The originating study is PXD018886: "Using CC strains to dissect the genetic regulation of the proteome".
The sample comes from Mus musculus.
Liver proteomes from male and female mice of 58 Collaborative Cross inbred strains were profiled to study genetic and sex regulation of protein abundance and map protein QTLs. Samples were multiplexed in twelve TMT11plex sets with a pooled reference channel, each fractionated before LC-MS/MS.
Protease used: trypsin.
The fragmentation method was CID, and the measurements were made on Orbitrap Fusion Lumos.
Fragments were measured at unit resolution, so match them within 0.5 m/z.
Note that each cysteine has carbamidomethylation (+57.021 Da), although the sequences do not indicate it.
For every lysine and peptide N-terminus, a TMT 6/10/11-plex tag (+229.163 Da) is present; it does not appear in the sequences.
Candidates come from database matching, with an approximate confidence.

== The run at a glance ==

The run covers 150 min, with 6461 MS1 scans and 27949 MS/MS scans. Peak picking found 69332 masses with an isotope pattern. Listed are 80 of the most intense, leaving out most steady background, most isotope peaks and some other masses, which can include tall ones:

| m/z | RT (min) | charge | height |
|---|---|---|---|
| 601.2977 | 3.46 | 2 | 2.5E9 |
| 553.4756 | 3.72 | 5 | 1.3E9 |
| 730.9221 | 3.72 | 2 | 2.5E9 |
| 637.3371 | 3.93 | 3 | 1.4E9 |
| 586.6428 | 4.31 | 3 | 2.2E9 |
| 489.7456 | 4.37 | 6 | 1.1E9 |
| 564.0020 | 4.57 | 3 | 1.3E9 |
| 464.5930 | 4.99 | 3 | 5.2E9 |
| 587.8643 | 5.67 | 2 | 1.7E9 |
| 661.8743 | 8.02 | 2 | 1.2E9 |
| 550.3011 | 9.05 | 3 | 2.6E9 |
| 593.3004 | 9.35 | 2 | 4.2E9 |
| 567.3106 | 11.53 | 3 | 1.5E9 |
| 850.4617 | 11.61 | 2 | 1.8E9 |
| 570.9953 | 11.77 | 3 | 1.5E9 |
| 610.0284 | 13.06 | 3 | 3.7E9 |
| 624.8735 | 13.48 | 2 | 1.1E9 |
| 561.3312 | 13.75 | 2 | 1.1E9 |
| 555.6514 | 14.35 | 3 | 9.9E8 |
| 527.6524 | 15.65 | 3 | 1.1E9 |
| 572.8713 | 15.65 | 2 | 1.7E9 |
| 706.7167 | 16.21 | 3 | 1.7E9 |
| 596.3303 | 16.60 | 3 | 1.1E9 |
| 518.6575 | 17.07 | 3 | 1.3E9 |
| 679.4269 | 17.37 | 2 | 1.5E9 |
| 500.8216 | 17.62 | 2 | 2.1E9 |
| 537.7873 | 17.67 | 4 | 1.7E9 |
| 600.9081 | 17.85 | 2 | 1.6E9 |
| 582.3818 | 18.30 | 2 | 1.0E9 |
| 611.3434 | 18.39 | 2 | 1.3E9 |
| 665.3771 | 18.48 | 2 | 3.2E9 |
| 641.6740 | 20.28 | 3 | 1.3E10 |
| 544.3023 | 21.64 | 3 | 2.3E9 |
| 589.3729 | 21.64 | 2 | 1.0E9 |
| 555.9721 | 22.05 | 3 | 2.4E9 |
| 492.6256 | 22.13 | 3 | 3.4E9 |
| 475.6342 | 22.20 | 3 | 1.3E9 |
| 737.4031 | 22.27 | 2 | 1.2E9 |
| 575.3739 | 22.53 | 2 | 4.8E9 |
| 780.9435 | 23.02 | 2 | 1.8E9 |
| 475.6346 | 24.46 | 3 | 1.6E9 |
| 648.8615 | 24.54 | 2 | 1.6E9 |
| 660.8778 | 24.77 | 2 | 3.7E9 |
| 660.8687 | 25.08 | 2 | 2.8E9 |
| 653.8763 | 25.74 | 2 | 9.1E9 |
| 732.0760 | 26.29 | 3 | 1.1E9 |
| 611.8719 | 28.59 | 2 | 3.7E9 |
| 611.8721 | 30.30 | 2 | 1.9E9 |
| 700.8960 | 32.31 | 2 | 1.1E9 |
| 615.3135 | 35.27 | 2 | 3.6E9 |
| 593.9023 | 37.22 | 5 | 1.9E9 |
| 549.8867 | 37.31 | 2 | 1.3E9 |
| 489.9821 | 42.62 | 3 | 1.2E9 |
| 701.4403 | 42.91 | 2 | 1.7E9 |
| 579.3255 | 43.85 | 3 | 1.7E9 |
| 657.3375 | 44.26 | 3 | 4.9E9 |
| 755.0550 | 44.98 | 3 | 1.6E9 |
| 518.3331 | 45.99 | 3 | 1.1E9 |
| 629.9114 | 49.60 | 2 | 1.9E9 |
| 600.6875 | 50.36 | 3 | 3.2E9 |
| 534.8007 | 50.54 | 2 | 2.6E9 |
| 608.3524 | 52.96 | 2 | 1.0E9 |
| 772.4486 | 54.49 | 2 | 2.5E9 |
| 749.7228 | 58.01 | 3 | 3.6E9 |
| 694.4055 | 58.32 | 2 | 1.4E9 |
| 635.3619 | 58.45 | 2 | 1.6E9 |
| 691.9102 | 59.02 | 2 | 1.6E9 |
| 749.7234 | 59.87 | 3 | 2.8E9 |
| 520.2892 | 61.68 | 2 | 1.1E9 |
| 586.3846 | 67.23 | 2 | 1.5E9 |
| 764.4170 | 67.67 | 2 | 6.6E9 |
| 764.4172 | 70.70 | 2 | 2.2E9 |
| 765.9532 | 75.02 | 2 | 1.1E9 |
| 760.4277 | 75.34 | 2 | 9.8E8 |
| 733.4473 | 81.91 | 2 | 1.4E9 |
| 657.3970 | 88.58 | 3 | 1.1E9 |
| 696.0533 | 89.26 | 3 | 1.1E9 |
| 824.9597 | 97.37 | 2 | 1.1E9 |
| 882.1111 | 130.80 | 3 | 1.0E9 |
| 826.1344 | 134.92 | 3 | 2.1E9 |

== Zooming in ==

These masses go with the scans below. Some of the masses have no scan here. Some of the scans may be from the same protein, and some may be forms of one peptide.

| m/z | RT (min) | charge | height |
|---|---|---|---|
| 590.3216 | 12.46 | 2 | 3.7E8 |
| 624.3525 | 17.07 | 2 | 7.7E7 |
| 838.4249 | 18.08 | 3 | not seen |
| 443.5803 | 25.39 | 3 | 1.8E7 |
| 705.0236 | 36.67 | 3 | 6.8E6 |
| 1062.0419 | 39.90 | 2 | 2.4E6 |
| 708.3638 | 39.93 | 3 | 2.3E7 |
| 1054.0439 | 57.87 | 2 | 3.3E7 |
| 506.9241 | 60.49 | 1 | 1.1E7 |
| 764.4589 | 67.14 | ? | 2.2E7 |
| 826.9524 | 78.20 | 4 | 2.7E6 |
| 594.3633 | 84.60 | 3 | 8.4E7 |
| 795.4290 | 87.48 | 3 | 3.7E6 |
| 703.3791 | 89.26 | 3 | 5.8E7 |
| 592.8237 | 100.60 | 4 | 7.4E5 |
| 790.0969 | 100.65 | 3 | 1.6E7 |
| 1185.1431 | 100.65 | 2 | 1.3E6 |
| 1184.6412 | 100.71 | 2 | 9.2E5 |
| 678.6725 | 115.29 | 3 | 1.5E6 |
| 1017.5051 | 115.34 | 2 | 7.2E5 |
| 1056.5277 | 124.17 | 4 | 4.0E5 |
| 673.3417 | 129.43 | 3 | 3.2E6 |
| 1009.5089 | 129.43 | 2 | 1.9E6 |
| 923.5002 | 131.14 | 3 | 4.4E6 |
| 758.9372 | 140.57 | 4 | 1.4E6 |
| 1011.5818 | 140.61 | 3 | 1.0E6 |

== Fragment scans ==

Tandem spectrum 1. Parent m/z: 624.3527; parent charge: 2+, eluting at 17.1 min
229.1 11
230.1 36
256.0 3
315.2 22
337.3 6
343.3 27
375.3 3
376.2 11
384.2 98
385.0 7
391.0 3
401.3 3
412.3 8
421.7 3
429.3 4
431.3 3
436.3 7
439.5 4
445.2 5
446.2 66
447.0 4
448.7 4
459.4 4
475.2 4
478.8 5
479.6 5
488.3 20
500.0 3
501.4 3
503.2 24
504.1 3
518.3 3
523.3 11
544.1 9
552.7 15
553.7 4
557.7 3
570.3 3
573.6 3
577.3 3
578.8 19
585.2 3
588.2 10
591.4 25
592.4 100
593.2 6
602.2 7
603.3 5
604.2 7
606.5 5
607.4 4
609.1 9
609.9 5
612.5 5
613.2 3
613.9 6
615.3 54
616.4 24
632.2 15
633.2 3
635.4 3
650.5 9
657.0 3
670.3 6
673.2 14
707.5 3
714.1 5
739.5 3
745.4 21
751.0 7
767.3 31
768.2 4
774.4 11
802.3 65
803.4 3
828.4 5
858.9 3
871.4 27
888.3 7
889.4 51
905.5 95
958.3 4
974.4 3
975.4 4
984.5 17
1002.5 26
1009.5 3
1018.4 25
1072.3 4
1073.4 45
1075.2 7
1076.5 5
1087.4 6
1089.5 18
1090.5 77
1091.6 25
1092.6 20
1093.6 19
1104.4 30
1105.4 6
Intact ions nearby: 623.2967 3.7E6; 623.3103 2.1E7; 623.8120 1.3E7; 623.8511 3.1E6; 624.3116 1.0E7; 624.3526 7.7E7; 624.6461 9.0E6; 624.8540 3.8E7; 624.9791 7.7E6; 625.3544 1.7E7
Matched peaks: 446.2 (y4); 632.2 (y6 +GE); 745.4 (y7 +L); 905.5 (y8 +C); 343.3 (b1 +I); 503.2 (b2 +C); 673.2 (b4 +LG); 802.3 (b5 +E); 889.4 (b6 +S); 1002.5 (b7 +I); 1073.4 (b8 +A); 229.1 (y2-NH3); 871.4 (b6-H2O); 984.5 (b7-H2O); 315.2 (a1); 475.2 (a2); 588.2 (a3); 774.4 (a5); 615.3 (parent-H2O++); 447.0 (y4 isotope); 504.1 (b2 isotope); 633.2 (y6 isotope); 803.4 (b5 isotope)
Peptide matches:
1. ICLGESIAR - confident
Protein: Cytochrome P450 2B9 (Cyp2b9, P12790) (or a close relative)

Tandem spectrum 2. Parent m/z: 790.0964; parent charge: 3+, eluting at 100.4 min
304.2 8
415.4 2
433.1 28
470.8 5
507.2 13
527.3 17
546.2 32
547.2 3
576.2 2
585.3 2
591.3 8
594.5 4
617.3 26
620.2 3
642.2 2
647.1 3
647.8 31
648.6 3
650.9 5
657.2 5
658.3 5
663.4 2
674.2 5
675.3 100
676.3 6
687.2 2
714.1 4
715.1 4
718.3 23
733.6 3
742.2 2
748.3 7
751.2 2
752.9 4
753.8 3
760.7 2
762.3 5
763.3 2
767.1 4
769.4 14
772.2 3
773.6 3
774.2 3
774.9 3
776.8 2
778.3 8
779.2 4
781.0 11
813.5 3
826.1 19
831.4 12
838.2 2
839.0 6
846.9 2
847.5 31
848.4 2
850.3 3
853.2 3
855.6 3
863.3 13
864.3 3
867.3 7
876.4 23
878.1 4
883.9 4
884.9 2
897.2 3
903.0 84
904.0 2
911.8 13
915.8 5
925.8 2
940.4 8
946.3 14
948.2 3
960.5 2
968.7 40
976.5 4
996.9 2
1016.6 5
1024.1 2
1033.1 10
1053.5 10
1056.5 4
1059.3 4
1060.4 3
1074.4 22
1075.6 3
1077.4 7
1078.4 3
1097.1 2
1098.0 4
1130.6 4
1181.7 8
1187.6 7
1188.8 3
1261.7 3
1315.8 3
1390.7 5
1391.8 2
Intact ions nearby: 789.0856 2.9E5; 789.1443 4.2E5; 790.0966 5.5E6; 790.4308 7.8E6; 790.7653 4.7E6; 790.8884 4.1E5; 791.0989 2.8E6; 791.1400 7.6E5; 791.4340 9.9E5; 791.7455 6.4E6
Matched peaks: 304.2 (y2 +ER); 433.1 (y3 +E); 546.2 (y4 +L); 617.3 (y5 +A); 718.3 (y6 +T); 831.4 (y7 +L); 946.3 (y8 +D); 1074.4 (y9 +Q); 1187.6 (y10 +L); 847.5 (y15++); 576.2 (b4); 675.3 (b5 +V); 1053.5 (b9); 527.3 (b9++); 1181.7 (b10 +Q); 591.3 (b10++); 647.8 (b11++ +L); 769.4 (b13++ +QD); 826.1 (b14++ +L); 876.4 (b15++ +T); 911.8 (b16++ +A); 968.7 (b17++ +L); 1033.1 (b18++ +E); 657.2 (b5-H2O); 903.0 (b16-H2O++); 547.2 (y4 isotope); 676.3 (b5 isotope); 1075.6 (y9 isotope); 1188.8 (y10 isotope)
Peptide matches:
1. MAGSVPPALQLQDLTALEER - confident
Protein: Aspartate dehydrogenase domain-containing protein (Aspdh, Q9DCQ2)

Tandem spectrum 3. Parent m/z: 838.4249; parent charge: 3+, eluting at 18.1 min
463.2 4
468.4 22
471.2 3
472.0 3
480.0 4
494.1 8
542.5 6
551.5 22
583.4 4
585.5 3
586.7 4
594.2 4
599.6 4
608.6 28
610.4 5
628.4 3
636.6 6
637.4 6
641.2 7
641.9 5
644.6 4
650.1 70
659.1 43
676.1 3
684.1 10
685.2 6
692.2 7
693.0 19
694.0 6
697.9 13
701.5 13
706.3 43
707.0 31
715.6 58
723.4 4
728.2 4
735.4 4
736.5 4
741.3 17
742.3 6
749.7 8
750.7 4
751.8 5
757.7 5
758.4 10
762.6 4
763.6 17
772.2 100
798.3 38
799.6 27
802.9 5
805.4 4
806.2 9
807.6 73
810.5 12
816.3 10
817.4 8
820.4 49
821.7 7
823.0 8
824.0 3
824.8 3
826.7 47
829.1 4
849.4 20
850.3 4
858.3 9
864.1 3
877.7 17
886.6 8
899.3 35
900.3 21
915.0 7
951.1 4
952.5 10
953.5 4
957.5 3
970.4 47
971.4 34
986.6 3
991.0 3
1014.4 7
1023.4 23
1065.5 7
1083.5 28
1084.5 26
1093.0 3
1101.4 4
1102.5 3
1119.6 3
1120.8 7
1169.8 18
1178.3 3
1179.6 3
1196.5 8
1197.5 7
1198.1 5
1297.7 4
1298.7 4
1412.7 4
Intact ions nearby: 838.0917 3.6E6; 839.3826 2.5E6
Matched peaks: 468.4 (y4); 741.3 (y7 +GTD); 798.3 (y8 +G); 899.3 (y9 +T); 970.4 (y10 +A); 1196.5 (y12 +LL); 1297.7 (y13 +T); 706.3 (y14++ +N); 735.4 (b4); 849.4 (b5 +N); 986.6 (b6 +H); 1101.4 (b7 +D); 551.5 (b7++); 659.1 (b9++ +NT); 715.6 (b10++ +L); 772.2 (b11++ +L); 807.6 (b12++ +A); 858.3 (b13++ +T); 915.0 (b15++ +GG); 1023.4 (b17++ +TD); 1169.8 (b20++ +GHV); 723.4 (y7-H2O); 1083.5 (y11 or b7-H2O); 742.3 (y7 isotope); 850.3 (b5 isotope); 900.3 (y9 isotope); 971.4 (y10 isotope); 1102.5 (b7 isotope); 1298.7 (y13 isotope)
Peptide matches:
1. VVCFNHDNTLLATGGTDGHVR selected as M+1 - confident
Protein: Guanine nucleotide-exchange factor SEC12 (Preb, Q9WUQ2)

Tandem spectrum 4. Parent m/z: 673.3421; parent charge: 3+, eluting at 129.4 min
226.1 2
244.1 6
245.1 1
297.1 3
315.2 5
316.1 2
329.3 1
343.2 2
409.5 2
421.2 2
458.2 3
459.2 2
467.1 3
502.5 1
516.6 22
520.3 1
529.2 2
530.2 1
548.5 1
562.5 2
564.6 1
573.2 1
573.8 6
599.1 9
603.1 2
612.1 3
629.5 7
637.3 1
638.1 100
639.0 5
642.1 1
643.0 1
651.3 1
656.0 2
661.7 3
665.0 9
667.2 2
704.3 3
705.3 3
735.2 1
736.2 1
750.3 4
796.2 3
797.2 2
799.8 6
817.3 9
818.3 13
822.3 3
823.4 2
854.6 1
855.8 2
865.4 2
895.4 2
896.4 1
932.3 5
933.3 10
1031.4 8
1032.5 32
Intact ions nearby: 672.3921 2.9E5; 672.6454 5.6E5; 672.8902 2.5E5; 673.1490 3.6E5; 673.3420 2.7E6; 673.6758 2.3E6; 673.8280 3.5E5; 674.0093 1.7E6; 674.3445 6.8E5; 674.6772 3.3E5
Matched peaks: 421.2 (y3 +MDR); 796.2 (y6 +EFV); 599.1 (y10++); 822.3 (b5); 562.5 (b8++ +PGF); 612.1 (b9++ +V); 315.2 (a1); 823.4 (b5 isotope)
Peptide matches:
1. LMFNSPGFVEFVMDR - fairly confident
Protein: 26S proteasome non-ATPase regulatory subunit 5 (Psmd5, Q8BJY1)

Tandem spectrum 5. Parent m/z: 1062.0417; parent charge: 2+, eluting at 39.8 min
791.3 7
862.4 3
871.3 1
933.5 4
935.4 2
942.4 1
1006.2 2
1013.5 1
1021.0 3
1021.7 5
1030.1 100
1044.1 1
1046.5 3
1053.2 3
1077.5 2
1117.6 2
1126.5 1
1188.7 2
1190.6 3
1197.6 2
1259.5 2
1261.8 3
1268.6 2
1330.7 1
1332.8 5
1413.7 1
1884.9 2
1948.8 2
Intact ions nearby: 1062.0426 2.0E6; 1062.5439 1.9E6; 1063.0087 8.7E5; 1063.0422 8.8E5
Matched peaks: 791.3 (y7); 862.4 (y8 +A); 933.5 (y9 +A); 1046.5 (y10 +L); 1188.7 (y12 +AA); 935.4 (b7); 1077.5 (b9 +AA); 1190.6 (b10 +L); 1261.8 (b11 +A); 1332.8 (b12 +A); 1948.8 (b18); 1053.2 (parent-H2O++)
Peptide matches:
1. NSNTM(ox)AAAALAAPSLGFDR - confident
Protein: Aspartate dehydrogenase domain-containing protein (Aspdh, Q9DCQ2)

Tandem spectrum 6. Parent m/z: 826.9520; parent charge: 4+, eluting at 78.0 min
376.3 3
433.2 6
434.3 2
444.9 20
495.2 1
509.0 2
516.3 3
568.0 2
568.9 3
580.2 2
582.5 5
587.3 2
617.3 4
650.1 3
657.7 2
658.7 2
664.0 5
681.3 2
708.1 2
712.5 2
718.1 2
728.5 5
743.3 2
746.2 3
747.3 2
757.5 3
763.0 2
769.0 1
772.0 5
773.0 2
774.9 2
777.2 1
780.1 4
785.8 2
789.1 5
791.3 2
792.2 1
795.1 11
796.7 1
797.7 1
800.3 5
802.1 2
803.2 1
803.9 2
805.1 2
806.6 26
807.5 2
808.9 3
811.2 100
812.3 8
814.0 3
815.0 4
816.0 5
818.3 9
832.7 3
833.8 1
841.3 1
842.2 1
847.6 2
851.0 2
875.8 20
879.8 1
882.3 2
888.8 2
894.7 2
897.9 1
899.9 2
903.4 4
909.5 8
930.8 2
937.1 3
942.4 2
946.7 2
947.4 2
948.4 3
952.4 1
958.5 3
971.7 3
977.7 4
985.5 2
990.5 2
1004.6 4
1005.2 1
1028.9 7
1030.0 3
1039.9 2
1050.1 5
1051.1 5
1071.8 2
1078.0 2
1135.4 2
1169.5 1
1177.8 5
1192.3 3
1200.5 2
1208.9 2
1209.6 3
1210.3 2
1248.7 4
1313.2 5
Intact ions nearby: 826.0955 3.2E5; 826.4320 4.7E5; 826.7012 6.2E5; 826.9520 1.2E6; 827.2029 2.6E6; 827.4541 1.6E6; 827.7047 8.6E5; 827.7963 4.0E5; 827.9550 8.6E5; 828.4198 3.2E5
Matched peaks: 376.3 (y1 +K); 433.2 (y2 +G); 681.3 (y4 +TM(ox)); 806.6 (y19+++); 444.9 (b3++ +KWD); 985.5 (b12++); 795.1 (b16+++); 875.8 (b18+++ +IE); 909.5 (b19+++ +T)
Peptide matches:
1. KWDQFYSETLGRPTTLIETM(ox)GK - confident
Protein: UDP-glucuronosyltransferase (Ugt2b36, Q3UEP4)

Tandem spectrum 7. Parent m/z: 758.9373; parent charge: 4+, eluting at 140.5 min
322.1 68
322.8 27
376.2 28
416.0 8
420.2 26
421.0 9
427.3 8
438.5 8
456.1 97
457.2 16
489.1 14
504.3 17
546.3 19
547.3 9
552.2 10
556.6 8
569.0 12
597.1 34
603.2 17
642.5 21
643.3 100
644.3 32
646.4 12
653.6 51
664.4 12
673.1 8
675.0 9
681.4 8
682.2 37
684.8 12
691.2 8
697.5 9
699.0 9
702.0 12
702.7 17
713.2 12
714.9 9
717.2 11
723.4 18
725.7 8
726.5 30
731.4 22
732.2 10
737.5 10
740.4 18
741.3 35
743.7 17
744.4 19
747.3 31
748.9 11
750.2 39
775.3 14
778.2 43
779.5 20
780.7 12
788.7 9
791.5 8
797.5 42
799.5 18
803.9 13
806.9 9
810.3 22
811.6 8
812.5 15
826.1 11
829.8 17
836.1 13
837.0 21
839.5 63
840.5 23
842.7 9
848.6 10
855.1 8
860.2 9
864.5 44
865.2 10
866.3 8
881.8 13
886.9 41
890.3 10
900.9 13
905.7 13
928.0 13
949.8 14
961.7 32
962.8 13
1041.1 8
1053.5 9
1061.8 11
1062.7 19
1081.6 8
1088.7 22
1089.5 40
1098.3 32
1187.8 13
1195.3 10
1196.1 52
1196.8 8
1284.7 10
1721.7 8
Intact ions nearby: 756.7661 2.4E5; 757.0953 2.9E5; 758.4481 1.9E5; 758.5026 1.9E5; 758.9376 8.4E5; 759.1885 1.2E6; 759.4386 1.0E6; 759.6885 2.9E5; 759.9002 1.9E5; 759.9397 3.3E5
Matched peaks: 376.2 (y1 +K); 489.1 (y2 +I); 546.3 (y3 +G); 643.3 (y4 +P); 322.1 (y4++); 839.5 (y6 +PV); 420.2 (y6++); 556.6 (y9++ +NSA); 836.1 (y14++); 864.5 (y15++ +G); 949.8 (y17++ +GL); 456.1 (b2 +II); 778.2 (b5 +PPQ); 961.7 (b16++); 1061.8 (b18++ +NS); 1196.1 (b21++ +APV); 457.2 (b2 isotope); 644.3 (y4 isotope); 840.5 (y6 isotope)
Peptide matches:
1. IIPPQPMEGLGFLDALNSAPVPGIK - fairly confident
Protein: Serine/threonine-protein phosphatase 1 regulatory subunit 10 (Ppp1r10, Q80W00)

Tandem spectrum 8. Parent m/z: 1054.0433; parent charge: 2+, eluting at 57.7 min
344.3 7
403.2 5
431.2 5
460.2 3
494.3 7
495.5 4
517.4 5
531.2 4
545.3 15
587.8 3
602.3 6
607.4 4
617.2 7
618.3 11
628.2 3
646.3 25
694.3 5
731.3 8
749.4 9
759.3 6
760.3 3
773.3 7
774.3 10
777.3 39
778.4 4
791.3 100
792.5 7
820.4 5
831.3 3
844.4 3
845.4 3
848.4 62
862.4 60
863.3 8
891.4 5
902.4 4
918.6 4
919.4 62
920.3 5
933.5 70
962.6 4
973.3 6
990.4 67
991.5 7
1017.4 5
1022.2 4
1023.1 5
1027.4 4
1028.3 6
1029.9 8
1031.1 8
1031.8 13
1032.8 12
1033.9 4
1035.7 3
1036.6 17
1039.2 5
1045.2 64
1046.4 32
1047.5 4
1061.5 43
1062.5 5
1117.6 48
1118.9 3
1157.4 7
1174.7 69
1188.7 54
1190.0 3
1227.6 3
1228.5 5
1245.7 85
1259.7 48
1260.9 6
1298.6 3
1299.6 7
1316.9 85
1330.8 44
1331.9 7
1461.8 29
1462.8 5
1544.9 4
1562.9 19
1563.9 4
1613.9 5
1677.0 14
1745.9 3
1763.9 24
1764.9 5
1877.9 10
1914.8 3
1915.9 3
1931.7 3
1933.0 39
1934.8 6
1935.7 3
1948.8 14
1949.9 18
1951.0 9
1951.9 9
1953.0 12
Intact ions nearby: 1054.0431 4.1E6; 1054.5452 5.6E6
Compared with scan 5, this peptide measures about 16.00 Da lighter. Recurring here: scan 5's y7, y8, y9 and y12. Shifted by that mass: that scan's b7 to 919.4, b9 to 1061.5, b10 to 1174.7, b11 to 1245.7, b12 to 1316.9.
Matched peaks: 494.3 (y4); 607.4 (y5 +L); 694.3 (y6 +S); 791.3 (y7 +P); 862.4 (y8 +A); 933.5 (y9 +A); 1117.6 (y11 +AL); 1188.7 (y12 +A); 1259.7 (y13 +A); 1330.8 (y14 +A); 1461.8 (y15 +M); 1562.9 (y16 +T); 1677.0 (y17 +N); 1763.9 (y18 +S); 344.3 (b1 +N); 431.2 (b2 +S); 545.3 (b3 +N); 646.3 (b4 +T); 777.3 (b5 +M); 848.4 (b6 +A); 919.4 (b7 +A); 990.4 (b8 +A); 1061.5 (b9 +A); 1174.7 (b10 +L); 1245.7 (b11 +A); 1316.9 (b12 +A); 1613.9 (b15 +PSL); 1933.0 (b18 +GFD); 774.3 (y7-NH3); 844.4 (y8-H2O); 845.4 (y8-NH3); 1544.9 (y16-H2O); 1745.9 (y18-H2O); 628.2 (b4-H2O); 759.3 (b5-H2O); 831.3 (b6-NH3); 902.4 (b7-NH3); 1227.6 (b11-H2O); 1228.5 (b11-NH3); 1298.6 (b12-H2O); 1299.6 (b12-NH3); 403.2 (a2); 517.4 (a3); 618.3 (a4); 749.4 (a5); 820.4 (a6); 891.4 (a7); 962.6 (a8); 1045.2 (parent-H2O++); 778.4 (b5 isotope); 863.3 (y8 isotope); 920.3 (b7 isotope); 991.5 (b8 isotope); 1062.5 (b9 isotope); 1260.9 (y13 isotope); 1331.9 (y14 isotope); 1462.8 (y15 isotope); 1563.9 (y16 isotope); 1764.9 (y18 isotope)
Peptide matches:
1. NSNTMAAAALAAPSLGFDR - confident
Protein: Aspartate dehydrogenase domain-containing protein (Aspdh, Q9DCQ2)

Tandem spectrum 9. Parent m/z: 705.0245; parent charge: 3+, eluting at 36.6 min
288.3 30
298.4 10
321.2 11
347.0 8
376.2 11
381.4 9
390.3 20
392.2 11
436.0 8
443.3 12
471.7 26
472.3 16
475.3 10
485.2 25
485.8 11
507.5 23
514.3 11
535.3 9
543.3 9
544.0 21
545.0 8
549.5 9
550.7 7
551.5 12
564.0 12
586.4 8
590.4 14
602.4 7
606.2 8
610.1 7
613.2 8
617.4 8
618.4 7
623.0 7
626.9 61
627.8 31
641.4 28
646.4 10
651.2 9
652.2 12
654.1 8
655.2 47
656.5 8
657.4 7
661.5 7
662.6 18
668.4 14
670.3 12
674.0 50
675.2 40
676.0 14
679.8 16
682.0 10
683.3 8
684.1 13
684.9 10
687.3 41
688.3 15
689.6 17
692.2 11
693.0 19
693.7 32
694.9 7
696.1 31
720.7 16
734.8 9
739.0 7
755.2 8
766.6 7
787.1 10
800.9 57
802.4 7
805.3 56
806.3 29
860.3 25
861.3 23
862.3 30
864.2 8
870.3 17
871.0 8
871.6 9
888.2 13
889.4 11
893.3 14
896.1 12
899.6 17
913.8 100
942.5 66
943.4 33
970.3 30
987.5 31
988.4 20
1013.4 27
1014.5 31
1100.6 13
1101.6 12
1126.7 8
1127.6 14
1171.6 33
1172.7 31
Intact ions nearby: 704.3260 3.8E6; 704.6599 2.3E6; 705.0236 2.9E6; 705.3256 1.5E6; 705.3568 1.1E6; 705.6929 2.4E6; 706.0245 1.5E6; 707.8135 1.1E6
Matched peaks: 288.3 (y2 +IR); 514.3 (y4 +PE); 674.0 (y5 +C); 805.3 (y6 +M); 942.5 (y7 +H); 1013.4 (y8 +A); 507.5 (y8++); 564.0 (y9++ +I); 443.3 (b3 +VGG); 641.4 (b5 +PT); 987.5 (b8 +CSV); 1100.6 (b9 +I); 1171.6 (b10 +A); 586.4 (b10++); 655.2 (b11++ +H); 720.7 (b12++ +M); 800.9 (b13++ +C); 913.8 (b15++ +PE); 970.3 (b16++ +I); 806.3 (y6 isotope); 943.4 (y7 isotope); 988.4 (b8 isotope); 1172.7 (b10 isotope)
Peptide matches:
1. VGGPTCSVIAHMCPEIR - confident
Protein: UDP-glucose 6-dehydrogenase (Ugdh, O70475)

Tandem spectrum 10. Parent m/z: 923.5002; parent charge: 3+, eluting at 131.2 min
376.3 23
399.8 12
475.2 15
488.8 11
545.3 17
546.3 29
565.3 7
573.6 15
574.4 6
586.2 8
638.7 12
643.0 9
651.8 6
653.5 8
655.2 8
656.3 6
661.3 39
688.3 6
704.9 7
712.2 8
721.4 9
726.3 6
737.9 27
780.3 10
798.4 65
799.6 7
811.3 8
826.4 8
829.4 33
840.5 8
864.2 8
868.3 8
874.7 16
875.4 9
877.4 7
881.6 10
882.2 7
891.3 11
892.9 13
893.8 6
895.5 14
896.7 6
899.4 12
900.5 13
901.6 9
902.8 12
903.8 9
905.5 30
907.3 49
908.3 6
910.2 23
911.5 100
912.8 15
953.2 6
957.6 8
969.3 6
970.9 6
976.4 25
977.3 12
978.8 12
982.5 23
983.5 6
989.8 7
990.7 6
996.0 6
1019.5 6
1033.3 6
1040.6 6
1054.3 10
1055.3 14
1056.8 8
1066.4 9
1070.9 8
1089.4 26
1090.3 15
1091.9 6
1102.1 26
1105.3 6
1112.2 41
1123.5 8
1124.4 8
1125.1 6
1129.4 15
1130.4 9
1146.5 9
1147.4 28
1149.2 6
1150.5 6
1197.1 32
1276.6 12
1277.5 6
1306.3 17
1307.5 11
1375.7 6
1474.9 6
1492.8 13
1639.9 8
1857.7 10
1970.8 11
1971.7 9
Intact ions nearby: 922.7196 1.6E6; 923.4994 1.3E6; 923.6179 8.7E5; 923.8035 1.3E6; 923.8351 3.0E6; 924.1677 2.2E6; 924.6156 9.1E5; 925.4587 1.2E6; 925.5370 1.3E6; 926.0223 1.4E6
Matched peaks: 376.3 (y1 +K); 475.2 (y2 +V); 546.3 (y3 +A); 661.3 (y4 +D); 798.4 (y5 +H); 399.8 (y5++); 911.5 (y6 +I); 982.5 (y7 +A); 1129.4 (y8 +F); 565.3 (y8++); 1276.6 (y9 +F); 638.7 (y9++); 1375.7 (y10 +V); 840.5 (y13++ +GCS); 1091.9 (y18++); 586.2 (b4); 829.4 (b7 +SGV); 976.4 (b8 +F); 1089.4 (b9 +L); 1146.5 (b10 +G); 1492.8 (b13 +CSV); 1639.9 (b14 +F); 1857.7 (b16 +FA); 1970.8 (b17 +I); 1054.3 (b18++ +H); 1112.2 (b19++ +D); 1197.1 (b21++ +AV); 780.3 (y5-H2O); 655.2 (b5-H2O); 712.2 (b6-H2O); 737.9 (b13-H2O++); 1147.4 (b20++ or y19-H2O++); 977.3 (b8 isotope); 983.5 (y7 isotope); 1090.3 (b9 isotope); 1130.4 (y8 isotope); 1277.5 (y9 isotope); 1971.7 (b17 isotope)
Peptide matches:
1. GLGESGVFLGCSVFFAIHDAVK - confident
Protein: Aldehyde oxidase 1 (Aox1, O54754)

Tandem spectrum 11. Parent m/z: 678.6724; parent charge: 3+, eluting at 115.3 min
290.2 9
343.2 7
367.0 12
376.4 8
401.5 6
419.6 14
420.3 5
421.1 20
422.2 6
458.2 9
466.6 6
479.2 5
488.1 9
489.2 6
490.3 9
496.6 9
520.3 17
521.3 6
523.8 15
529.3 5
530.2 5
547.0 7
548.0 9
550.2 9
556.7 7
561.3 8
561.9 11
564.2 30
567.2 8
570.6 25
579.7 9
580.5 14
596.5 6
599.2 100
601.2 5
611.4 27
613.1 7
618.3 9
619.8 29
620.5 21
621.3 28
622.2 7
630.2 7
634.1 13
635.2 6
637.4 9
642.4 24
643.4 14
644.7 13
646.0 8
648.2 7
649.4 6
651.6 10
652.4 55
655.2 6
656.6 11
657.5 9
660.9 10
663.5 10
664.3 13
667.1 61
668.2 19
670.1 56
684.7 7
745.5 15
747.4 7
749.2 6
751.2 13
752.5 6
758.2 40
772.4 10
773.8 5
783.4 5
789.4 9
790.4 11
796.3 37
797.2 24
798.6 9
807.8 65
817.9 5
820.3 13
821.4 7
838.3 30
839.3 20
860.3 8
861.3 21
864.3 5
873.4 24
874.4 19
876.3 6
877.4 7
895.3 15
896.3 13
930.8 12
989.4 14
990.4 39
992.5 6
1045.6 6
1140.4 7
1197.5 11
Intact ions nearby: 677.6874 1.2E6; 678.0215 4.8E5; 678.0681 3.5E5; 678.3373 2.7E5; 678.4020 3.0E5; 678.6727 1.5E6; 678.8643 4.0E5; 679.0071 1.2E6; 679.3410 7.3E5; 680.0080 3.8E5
Relative to scan 4, the neutral mass is about 15.99 Da heavier. The peaks in common include that scan's y3, y6 and y10++. Moved by the same mass, divided by the ion's charge: scan 4's b5 to 838.3, b8++ to 570.6, b9++ to 619.8.
Matched peaks: 290.2 (y2 +DR); 421.1 (y3 +M); 520.3 (y4 +V); 667.1 (y5 +F); 796.3 (y6 +E); 895.3 (y7 +V); 550.2 (y9++ +GF); 599.2 (y10++ +P); 642.4 (y11++ +S); 343.2 (b1 +L); 490.3 (b2 +M(ox)); 637.4 (b3 +F); 751.2 (b4 +N); 838.3 (b5 +S); 992.5 (b7 +PG); 496.6 (b7++); 570.6 (b8++ +F); 619.8 (b9++ +V); 758.2 (b11++ +EF); 807.8 (b12++ +V); 820.3 (b5-H2O); 798.6 (b12-H2O++); 422.2 (y3 isotope); 521.3 (y4 isotope); 668.2 (y5 isotope); 797.2 (y6 isotope); 839.3 (b5 isotope)
Peptide matches:
1. LM(ox)FNSPGFVEFVMDR - confident
Protein: 26S proteasome non-ATPase regulatory subunit 5 (Psmd5, Q8BJY1)

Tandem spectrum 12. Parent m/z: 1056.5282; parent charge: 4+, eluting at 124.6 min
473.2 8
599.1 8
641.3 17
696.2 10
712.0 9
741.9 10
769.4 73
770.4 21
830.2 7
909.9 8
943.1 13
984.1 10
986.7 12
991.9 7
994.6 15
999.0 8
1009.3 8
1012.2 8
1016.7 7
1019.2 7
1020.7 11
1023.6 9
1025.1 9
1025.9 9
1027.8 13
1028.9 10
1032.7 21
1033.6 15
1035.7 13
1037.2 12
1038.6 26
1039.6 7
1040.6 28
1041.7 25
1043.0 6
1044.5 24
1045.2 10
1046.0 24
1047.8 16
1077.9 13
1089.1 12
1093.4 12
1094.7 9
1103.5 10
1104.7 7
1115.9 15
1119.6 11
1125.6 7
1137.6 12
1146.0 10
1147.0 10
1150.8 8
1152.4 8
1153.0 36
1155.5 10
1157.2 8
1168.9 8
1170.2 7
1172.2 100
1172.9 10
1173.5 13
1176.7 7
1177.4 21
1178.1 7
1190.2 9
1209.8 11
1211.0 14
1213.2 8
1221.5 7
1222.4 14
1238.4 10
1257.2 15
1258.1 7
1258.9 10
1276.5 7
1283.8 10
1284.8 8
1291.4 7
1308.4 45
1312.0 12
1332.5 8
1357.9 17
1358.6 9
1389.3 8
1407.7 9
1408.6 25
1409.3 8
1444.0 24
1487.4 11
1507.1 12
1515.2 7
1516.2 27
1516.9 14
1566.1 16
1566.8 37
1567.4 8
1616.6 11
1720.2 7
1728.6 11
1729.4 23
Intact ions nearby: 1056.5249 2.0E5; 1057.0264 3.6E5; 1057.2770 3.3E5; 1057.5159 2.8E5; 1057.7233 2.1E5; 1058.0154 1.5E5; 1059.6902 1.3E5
Matched peaks: 599.1 (y5); 696.2 (y6 +P); 1040.6 (y9 +TSR); 830.2 (y14++); 943.1 (y16++ +LL); 986.7 (y17++ +S); 1221.5 (y20++ +FWH); 1257.2 (y21++ +A); 1407.7 (y24++ +TVT); 1515.2 (y27++ +GSA); 1566.1 (y28++ +T); 1044.5 (y28+++); 1152.4 (y32+++); 473.2 (b2 +EN); 641.3 (b4 +PA); 769.4 (b5 +Q); 994.6 (b8 +PGA); 1170.2 (b21++); 1312.0 (b24++ +LLG); 1023.6 (y9-NH3); 770.4 (b5 isotope)
Peptide matches:
1. ENPAQPGAVTGSATVTAFWHSLLGCCQLTSRPGIHLC - confident
Protein: Aspartate dehydrogenase domain-containing protein (Aspdh, Q9DCQ2)

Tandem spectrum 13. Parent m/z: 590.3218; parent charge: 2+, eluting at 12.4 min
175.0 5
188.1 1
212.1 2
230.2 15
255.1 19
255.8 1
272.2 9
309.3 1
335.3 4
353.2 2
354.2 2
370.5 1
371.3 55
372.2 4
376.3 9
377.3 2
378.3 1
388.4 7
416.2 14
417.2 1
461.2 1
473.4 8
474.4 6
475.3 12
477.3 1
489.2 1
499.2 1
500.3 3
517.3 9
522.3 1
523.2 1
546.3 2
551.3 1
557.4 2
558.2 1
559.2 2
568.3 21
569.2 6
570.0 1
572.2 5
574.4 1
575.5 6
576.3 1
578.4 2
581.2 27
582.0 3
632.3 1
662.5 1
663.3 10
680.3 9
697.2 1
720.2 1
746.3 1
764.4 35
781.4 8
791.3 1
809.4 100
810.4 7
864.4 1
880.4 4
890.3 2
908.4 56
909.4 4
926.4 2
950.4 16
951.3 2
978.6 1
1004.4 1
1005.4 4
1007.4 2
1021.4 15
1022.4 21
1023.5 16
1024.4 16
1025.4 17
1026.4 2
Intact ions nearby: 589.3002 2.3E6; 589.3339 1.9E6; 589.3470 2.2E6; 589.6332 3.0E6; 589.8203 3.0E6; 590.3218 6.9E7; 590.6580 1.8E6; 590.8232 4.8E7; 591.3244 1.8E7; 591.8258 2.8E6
Matched peaks: 175.0 (y1 +R); 272.2 (y2 +P); 371.3 (y3 +V); 500.3 (y4 +E); 663.3 (y5 +Y); 764.4 (y6 +T); 416.2 (b1 +W); 517.3 (b2 +T); 680.3 (b3 +Y); 809.4 (b4 +E); 908.4 (b5 +V); 1005.4 (b6 +P); 255.1 (y2-NH3); 353.2 (y3-H2O); 354.2 (y3-NH3); 388.4 (a1); 781.4 (a4); 880.4 (a5); 581.2 (parent-H2O++); 372.2 (y3 isotope); 417.2 (b1 isotope); 810.4 (b4 isotope); 909.4 (b5 isotope)
Peptide matches:
1. WTYEVPR - confident
Protein: UDP-glucuronosyltransferase (Ugt2b36, Q3UEP4)

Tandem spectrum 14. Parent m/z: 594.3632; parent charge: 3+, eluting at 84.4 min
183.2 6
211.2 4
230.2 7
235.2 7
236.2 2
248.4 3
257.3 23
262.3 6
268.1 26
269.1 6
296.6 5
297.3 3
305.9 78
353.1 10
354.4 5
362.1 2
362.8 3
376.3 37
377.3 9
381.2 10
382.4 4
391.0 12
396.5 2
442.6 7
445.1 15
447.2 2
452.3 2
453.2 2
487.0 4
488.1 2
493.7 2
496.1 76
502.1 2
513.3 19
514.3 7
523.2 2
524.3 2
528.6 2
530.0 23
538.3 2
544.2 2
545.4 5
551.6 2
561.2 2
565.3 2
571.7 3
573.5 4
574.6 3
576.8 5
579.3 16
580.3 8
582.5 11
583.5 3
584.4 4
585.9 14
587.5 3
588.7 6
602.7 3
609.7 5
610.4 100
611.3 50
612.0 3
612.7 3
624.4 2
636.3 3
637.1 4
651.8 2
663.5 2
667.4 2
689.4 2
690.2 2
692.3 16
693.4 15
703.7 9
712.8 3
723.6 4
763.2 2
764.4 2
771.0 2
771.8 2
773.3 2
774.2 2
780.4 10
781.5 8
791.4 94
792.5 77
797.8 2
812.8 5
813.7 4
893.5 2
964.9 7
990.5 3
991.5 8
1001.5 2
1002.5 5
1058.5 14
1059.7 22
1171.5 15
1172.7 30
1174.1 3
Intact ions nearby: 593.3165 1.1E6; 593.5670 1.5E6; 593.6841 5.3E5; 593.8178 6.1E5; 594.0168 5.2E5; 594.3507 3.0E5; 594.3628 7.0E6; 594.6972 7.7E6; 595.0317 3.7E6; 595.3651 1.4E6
Matched peaks: 376.3 (y1 +K); 513.3 (y2 +H); 257.3 (y2++); 610.4 (y3 +P); 305.9 (y3++); 780.4 (y5 +GL); 391.0 (y5++); 893.5 (y6 +I); 990.5 (y7 +P); 496.1 (y7++); 545.4 (y8++ +V); 579.3 (b3 +FSD); 692.3 (b4 +L); 791.4 (b5 +V); 445.1 (b6++ +P); 1001.5 (b7 +I); 1058.5 (b8 +G); 530.0 (b8++); 1171.5 (b9 +L); 703.7 (b11++ +PH); 377.3 (y1 isotope); 514.3 (y2 isotope); 580.3 (b3 isotope); 611.3 (y3 isotope)
Peptide matches:
1. FSDLVPIGLPHK - confident
Protein: Cytochrome P450 2B9 (Cyp2b9, P12790)

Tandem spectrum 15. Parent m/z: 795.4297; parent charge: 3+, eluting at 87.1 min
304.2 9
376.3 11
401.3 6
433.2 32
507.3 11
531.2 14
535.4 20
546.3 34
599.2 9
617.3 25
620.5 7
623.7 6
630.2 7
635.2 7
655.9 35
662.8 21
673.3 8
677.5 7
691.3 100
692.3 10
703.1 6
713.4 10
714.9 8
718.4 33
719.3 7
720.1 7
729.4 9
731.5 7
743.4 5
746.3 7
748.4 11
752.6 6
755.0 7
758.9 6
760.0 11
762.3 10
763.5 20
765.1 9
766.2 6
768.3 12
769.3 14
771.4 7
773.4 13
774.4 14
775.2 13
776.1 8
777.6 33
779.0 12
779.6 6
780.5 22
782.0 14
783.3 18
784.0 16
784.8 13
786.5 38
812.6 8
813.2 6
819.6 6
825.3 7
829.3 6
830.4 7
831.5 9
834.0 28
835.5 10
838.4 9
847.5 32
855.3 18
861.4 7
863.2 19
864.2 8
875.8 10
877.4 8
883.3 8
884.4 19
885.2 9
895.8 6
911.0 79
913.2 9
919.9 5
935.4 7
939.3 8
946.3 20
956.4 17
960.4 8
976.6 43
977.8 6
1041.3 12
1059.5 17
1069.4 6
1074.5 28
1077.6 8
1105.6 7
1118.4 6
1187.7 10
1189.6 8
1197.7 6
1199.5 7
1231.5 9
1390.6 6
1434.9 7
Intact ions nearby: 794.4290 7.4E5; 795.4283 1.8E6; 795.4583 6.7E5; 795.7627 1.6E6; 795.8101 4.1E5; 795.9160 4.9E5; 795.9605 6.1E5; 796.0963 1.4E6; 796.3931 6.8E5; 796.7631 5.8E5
Compared with scan 2, this peptide measures about 16.00 Da heavier. The peaks in common include that scan's y3, y4, y5, y6, y7, y9, y10 and y15++. Shifted by that mass, divided by the ion's charge: that scan's b5 to 691.3, b10 to 1197.7, b11++ to 655.9, b13++ to 777.6, b14++ to 834.0.
Matched peaks: 304.2 (y2 +ER); 433.2 (y3 +E); 546.3 (y4 +L); 617.3 (y5 +A); 718.4 (y6 +T); 831.5 (y7 +L); 1074.5 (y9 +QD); 1187.7 (y10 +L); 714.9 (y12++ +LQ); 847.5 (y15++ +PPA); 691.3 (b5); 956.4 (b8 +PPA); 1197.7 (b10 +LQ); 655.9 (b11++ +L); 720.1 (b12++ +Q); 777.6 (b13++ +D); 834.0 (b14++ +L); 884.4 (b15++ +T); 919.9 (b16++ +A); 976.6 (b17++ +L); 1041.3 (b18++ +E); 1105.6 (b19++ +E); 838.4 (y15-H2O++); 673.3 (b5-H2O); 768.3 (b13-H2O++); 911.0 (b16-H2O++); 599.2 (y5-H2O or b10++); 692.3 (b5 isotope); 719.3 (y6 isotope)
Peptide matches:
1. M(ox)AGSVPPALQLQDLTALEER - confident
Protein: Aspartate dehydrogenase domain-containing protein (Aspdh, Q9DCQ2)

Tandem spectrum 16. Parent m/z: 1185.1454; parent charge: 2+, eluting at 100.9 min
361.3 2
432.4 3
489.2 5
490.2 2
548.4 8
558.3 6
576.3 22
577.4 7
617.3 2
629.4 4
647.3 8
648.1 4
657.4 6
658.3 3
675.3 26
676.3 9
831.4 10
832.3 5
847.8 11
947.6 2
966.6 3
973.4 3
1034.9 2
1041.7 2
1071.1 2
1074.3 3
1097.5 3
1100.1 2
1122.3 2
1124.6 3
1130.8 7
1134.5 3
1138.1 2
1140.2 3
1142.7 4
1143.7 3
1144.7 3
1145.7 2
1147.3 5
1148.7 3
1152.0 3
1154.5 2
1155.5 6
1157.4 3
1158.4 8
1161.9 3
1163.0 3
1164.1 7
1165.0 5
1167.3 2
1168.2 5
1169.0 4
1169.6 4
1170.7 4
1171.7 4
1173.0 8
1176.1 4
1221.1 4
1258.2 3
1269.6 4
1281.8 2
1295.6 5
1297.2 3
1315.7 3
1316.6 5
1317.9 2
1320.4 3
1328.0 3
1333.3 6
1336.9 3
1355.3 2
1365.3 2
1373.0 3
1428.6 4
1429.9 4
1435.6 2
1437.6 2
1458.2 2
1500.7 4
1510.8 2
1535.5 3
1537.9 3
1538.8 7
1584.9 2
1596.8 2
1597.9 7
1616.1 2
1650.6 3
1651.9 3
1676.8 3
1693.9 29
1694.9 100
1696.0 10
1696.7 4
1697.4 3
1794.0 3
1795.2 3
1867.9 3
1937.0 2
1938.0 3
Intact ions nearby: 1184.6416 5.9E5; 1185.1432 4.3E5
Relative to scan 2, the neutral mass is about 1.01 Da heavier. The peaks in common include that scan's b4, b5, y5, y7 and y15++.
Matched peaks: 617.3 (y5); 831.4 (y7 +LT); 1316.6 (y11); 1429.9 (y12 +L); 1500.7 (y13 +A); 1597.9 (y14 +P); 1694.9 (y15 +P); 847.8 (y15++); 1794.0 (y16 +V); 361.3 (b1 +M); 432.4 (b2 +A); 489.2 (b3 +G); 576.3 (b4 +S); 675.3 (b5 +V); 1538.8 (b13); 1651.9 (b14 +L); 1937.0 (b17 +TAL); 1169.6 (y10-H2O); 1170.7 (y10-NH3); 1676.8 (y15-H2O); 558.3 (b4-H2O); 657.4 (b5-H2O); 548.4 (a4); 1510.8 (a13); 577.4 (b4 isotope); 658.3 (b5-H2O isotope); 676.3 (b5 isotope); 832.3 (y7 isotope); 1696.0 (y15 isotope)
Peptide matches:
1. MAGSVPPALQ(deam)LQDLTALEER - leaning
2. MAGSVPPALQLQDLTALEER selected as M+1 - doubtful
The extra dalton could be deamidation or an isotope peak.
Protein: Aspartate dehydrogenase domain-containing protein (Aspdh, Q9DCQ2)

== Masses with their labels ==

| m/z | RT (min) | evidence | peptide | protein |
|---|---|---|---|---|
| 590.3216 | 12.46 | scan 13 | WTYEVPR | Ugt2b36 |
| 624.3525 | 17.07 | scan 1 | ICLGESIAR | Cyp2b9 (or a close relative) |
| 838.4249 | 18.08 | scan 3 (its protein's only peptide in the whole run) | VVCFNHDNTLLATGGTDGHVR selected as M+1 | Preb (rests on one peptide) |
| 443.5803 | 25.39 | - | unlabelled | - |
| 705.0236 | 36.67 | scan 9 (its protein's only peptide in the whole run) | VGGPTCSVIAHMCPEIR | Ugdh (rests on one peptide) |
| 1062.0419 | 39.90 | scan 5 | NSNTM(ox)AAAALAAPSLGFDR | Aspdh |
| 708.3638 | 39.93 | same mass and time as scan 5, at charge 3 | NSNTM(ox)AAAALAAPSLGFDR | Aspdh |
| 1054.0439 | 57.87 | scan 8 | NSNTMAAAALAAPSLGFDR | Aspdh |
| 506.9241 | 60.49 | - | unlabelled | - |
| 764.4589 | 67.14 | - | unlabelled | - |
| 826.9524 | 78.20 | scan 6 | KWDQFYSETLGRPTTLIETM(ox)GK | Ugt2b36 |
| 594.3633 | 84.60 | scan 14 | FSDLVPIGLPHK | Cyp2b9 |
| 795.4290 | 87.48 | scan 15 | M(ox)AGSVPPALQLQDLTALEER | Aspdh |
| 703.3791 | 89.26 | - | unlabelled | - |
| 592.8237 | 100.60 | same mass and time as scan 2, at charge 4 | MAGSVPPALQLQDLTALEER | Aspdh |
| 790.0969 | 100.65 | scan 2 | MAGSVPPALQLQDLTALEER | Aspdh |
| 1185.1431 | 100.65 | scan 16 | MAGSVPPALQ(deam)LQDLTALEER (uncertain) | Aspdh |
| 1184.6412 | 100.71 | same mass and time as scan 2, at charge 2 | MAGSVPPALQLQDLTALEER | Aspdh |
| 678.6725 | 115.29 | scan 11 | LM(ox)FNSPGFVEFVMDR | Psmd5 |
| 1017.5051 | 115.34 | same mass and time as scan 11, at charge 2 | LM(ox)FNSPGFVEFVMDR | Psmd5 |
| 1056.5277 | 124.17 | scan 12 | ENPAQPGAVTGSATVTAFWHSLLGCCQLTSRPGIHLC | Aspdh |
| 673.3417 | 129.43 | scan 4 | LMFNSPGFVEFVMDR | Psmd5 |
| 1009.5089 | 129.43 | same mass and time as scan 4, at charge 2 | LMFNSPGFVEFVMDR | Psmd5 |
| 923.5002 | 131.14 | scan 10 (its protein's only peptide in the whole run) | GLGESGVFLGCSVFFAIHDAVK | Aox1 (rests on one peptide) |
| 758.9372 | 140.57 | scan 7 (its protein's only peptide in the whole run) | IIPPQPMEGLGFLDALNSAPVPGIK | Ppp1r10 (rests on one peptide) |
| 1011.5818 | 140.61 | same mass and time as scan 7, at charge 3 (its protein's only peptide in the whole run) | IIPPQPMEGLGFLDALNSAPVPGIK | Ppp1r10 (rests on one peptide) |

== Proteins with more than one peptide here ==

- Scans 1 and 14: 2 peptides of Cytochrome P450 2B9 (Cyp2b9, P12790). These scans cover residues 359-370 and 435-443 of its 491 residues. 1 of the peptides could also come from a close relative.
- Scans 2, 5, 8, 12, 15 and 16: 3 peptides of Aspartate dehydrogenase domain-containing protein (Aspdh, Q9DCQ2). These scans cover residues 51-70, 194-212 and 251-287 of its 287 residues.
- Scans 6 and 13: 2 peptides of UDP-glucuronosyltransferase (Ugt2b36, Q3UEP4). These scans cover residues 97-103 and 232-253 of its 530 residues.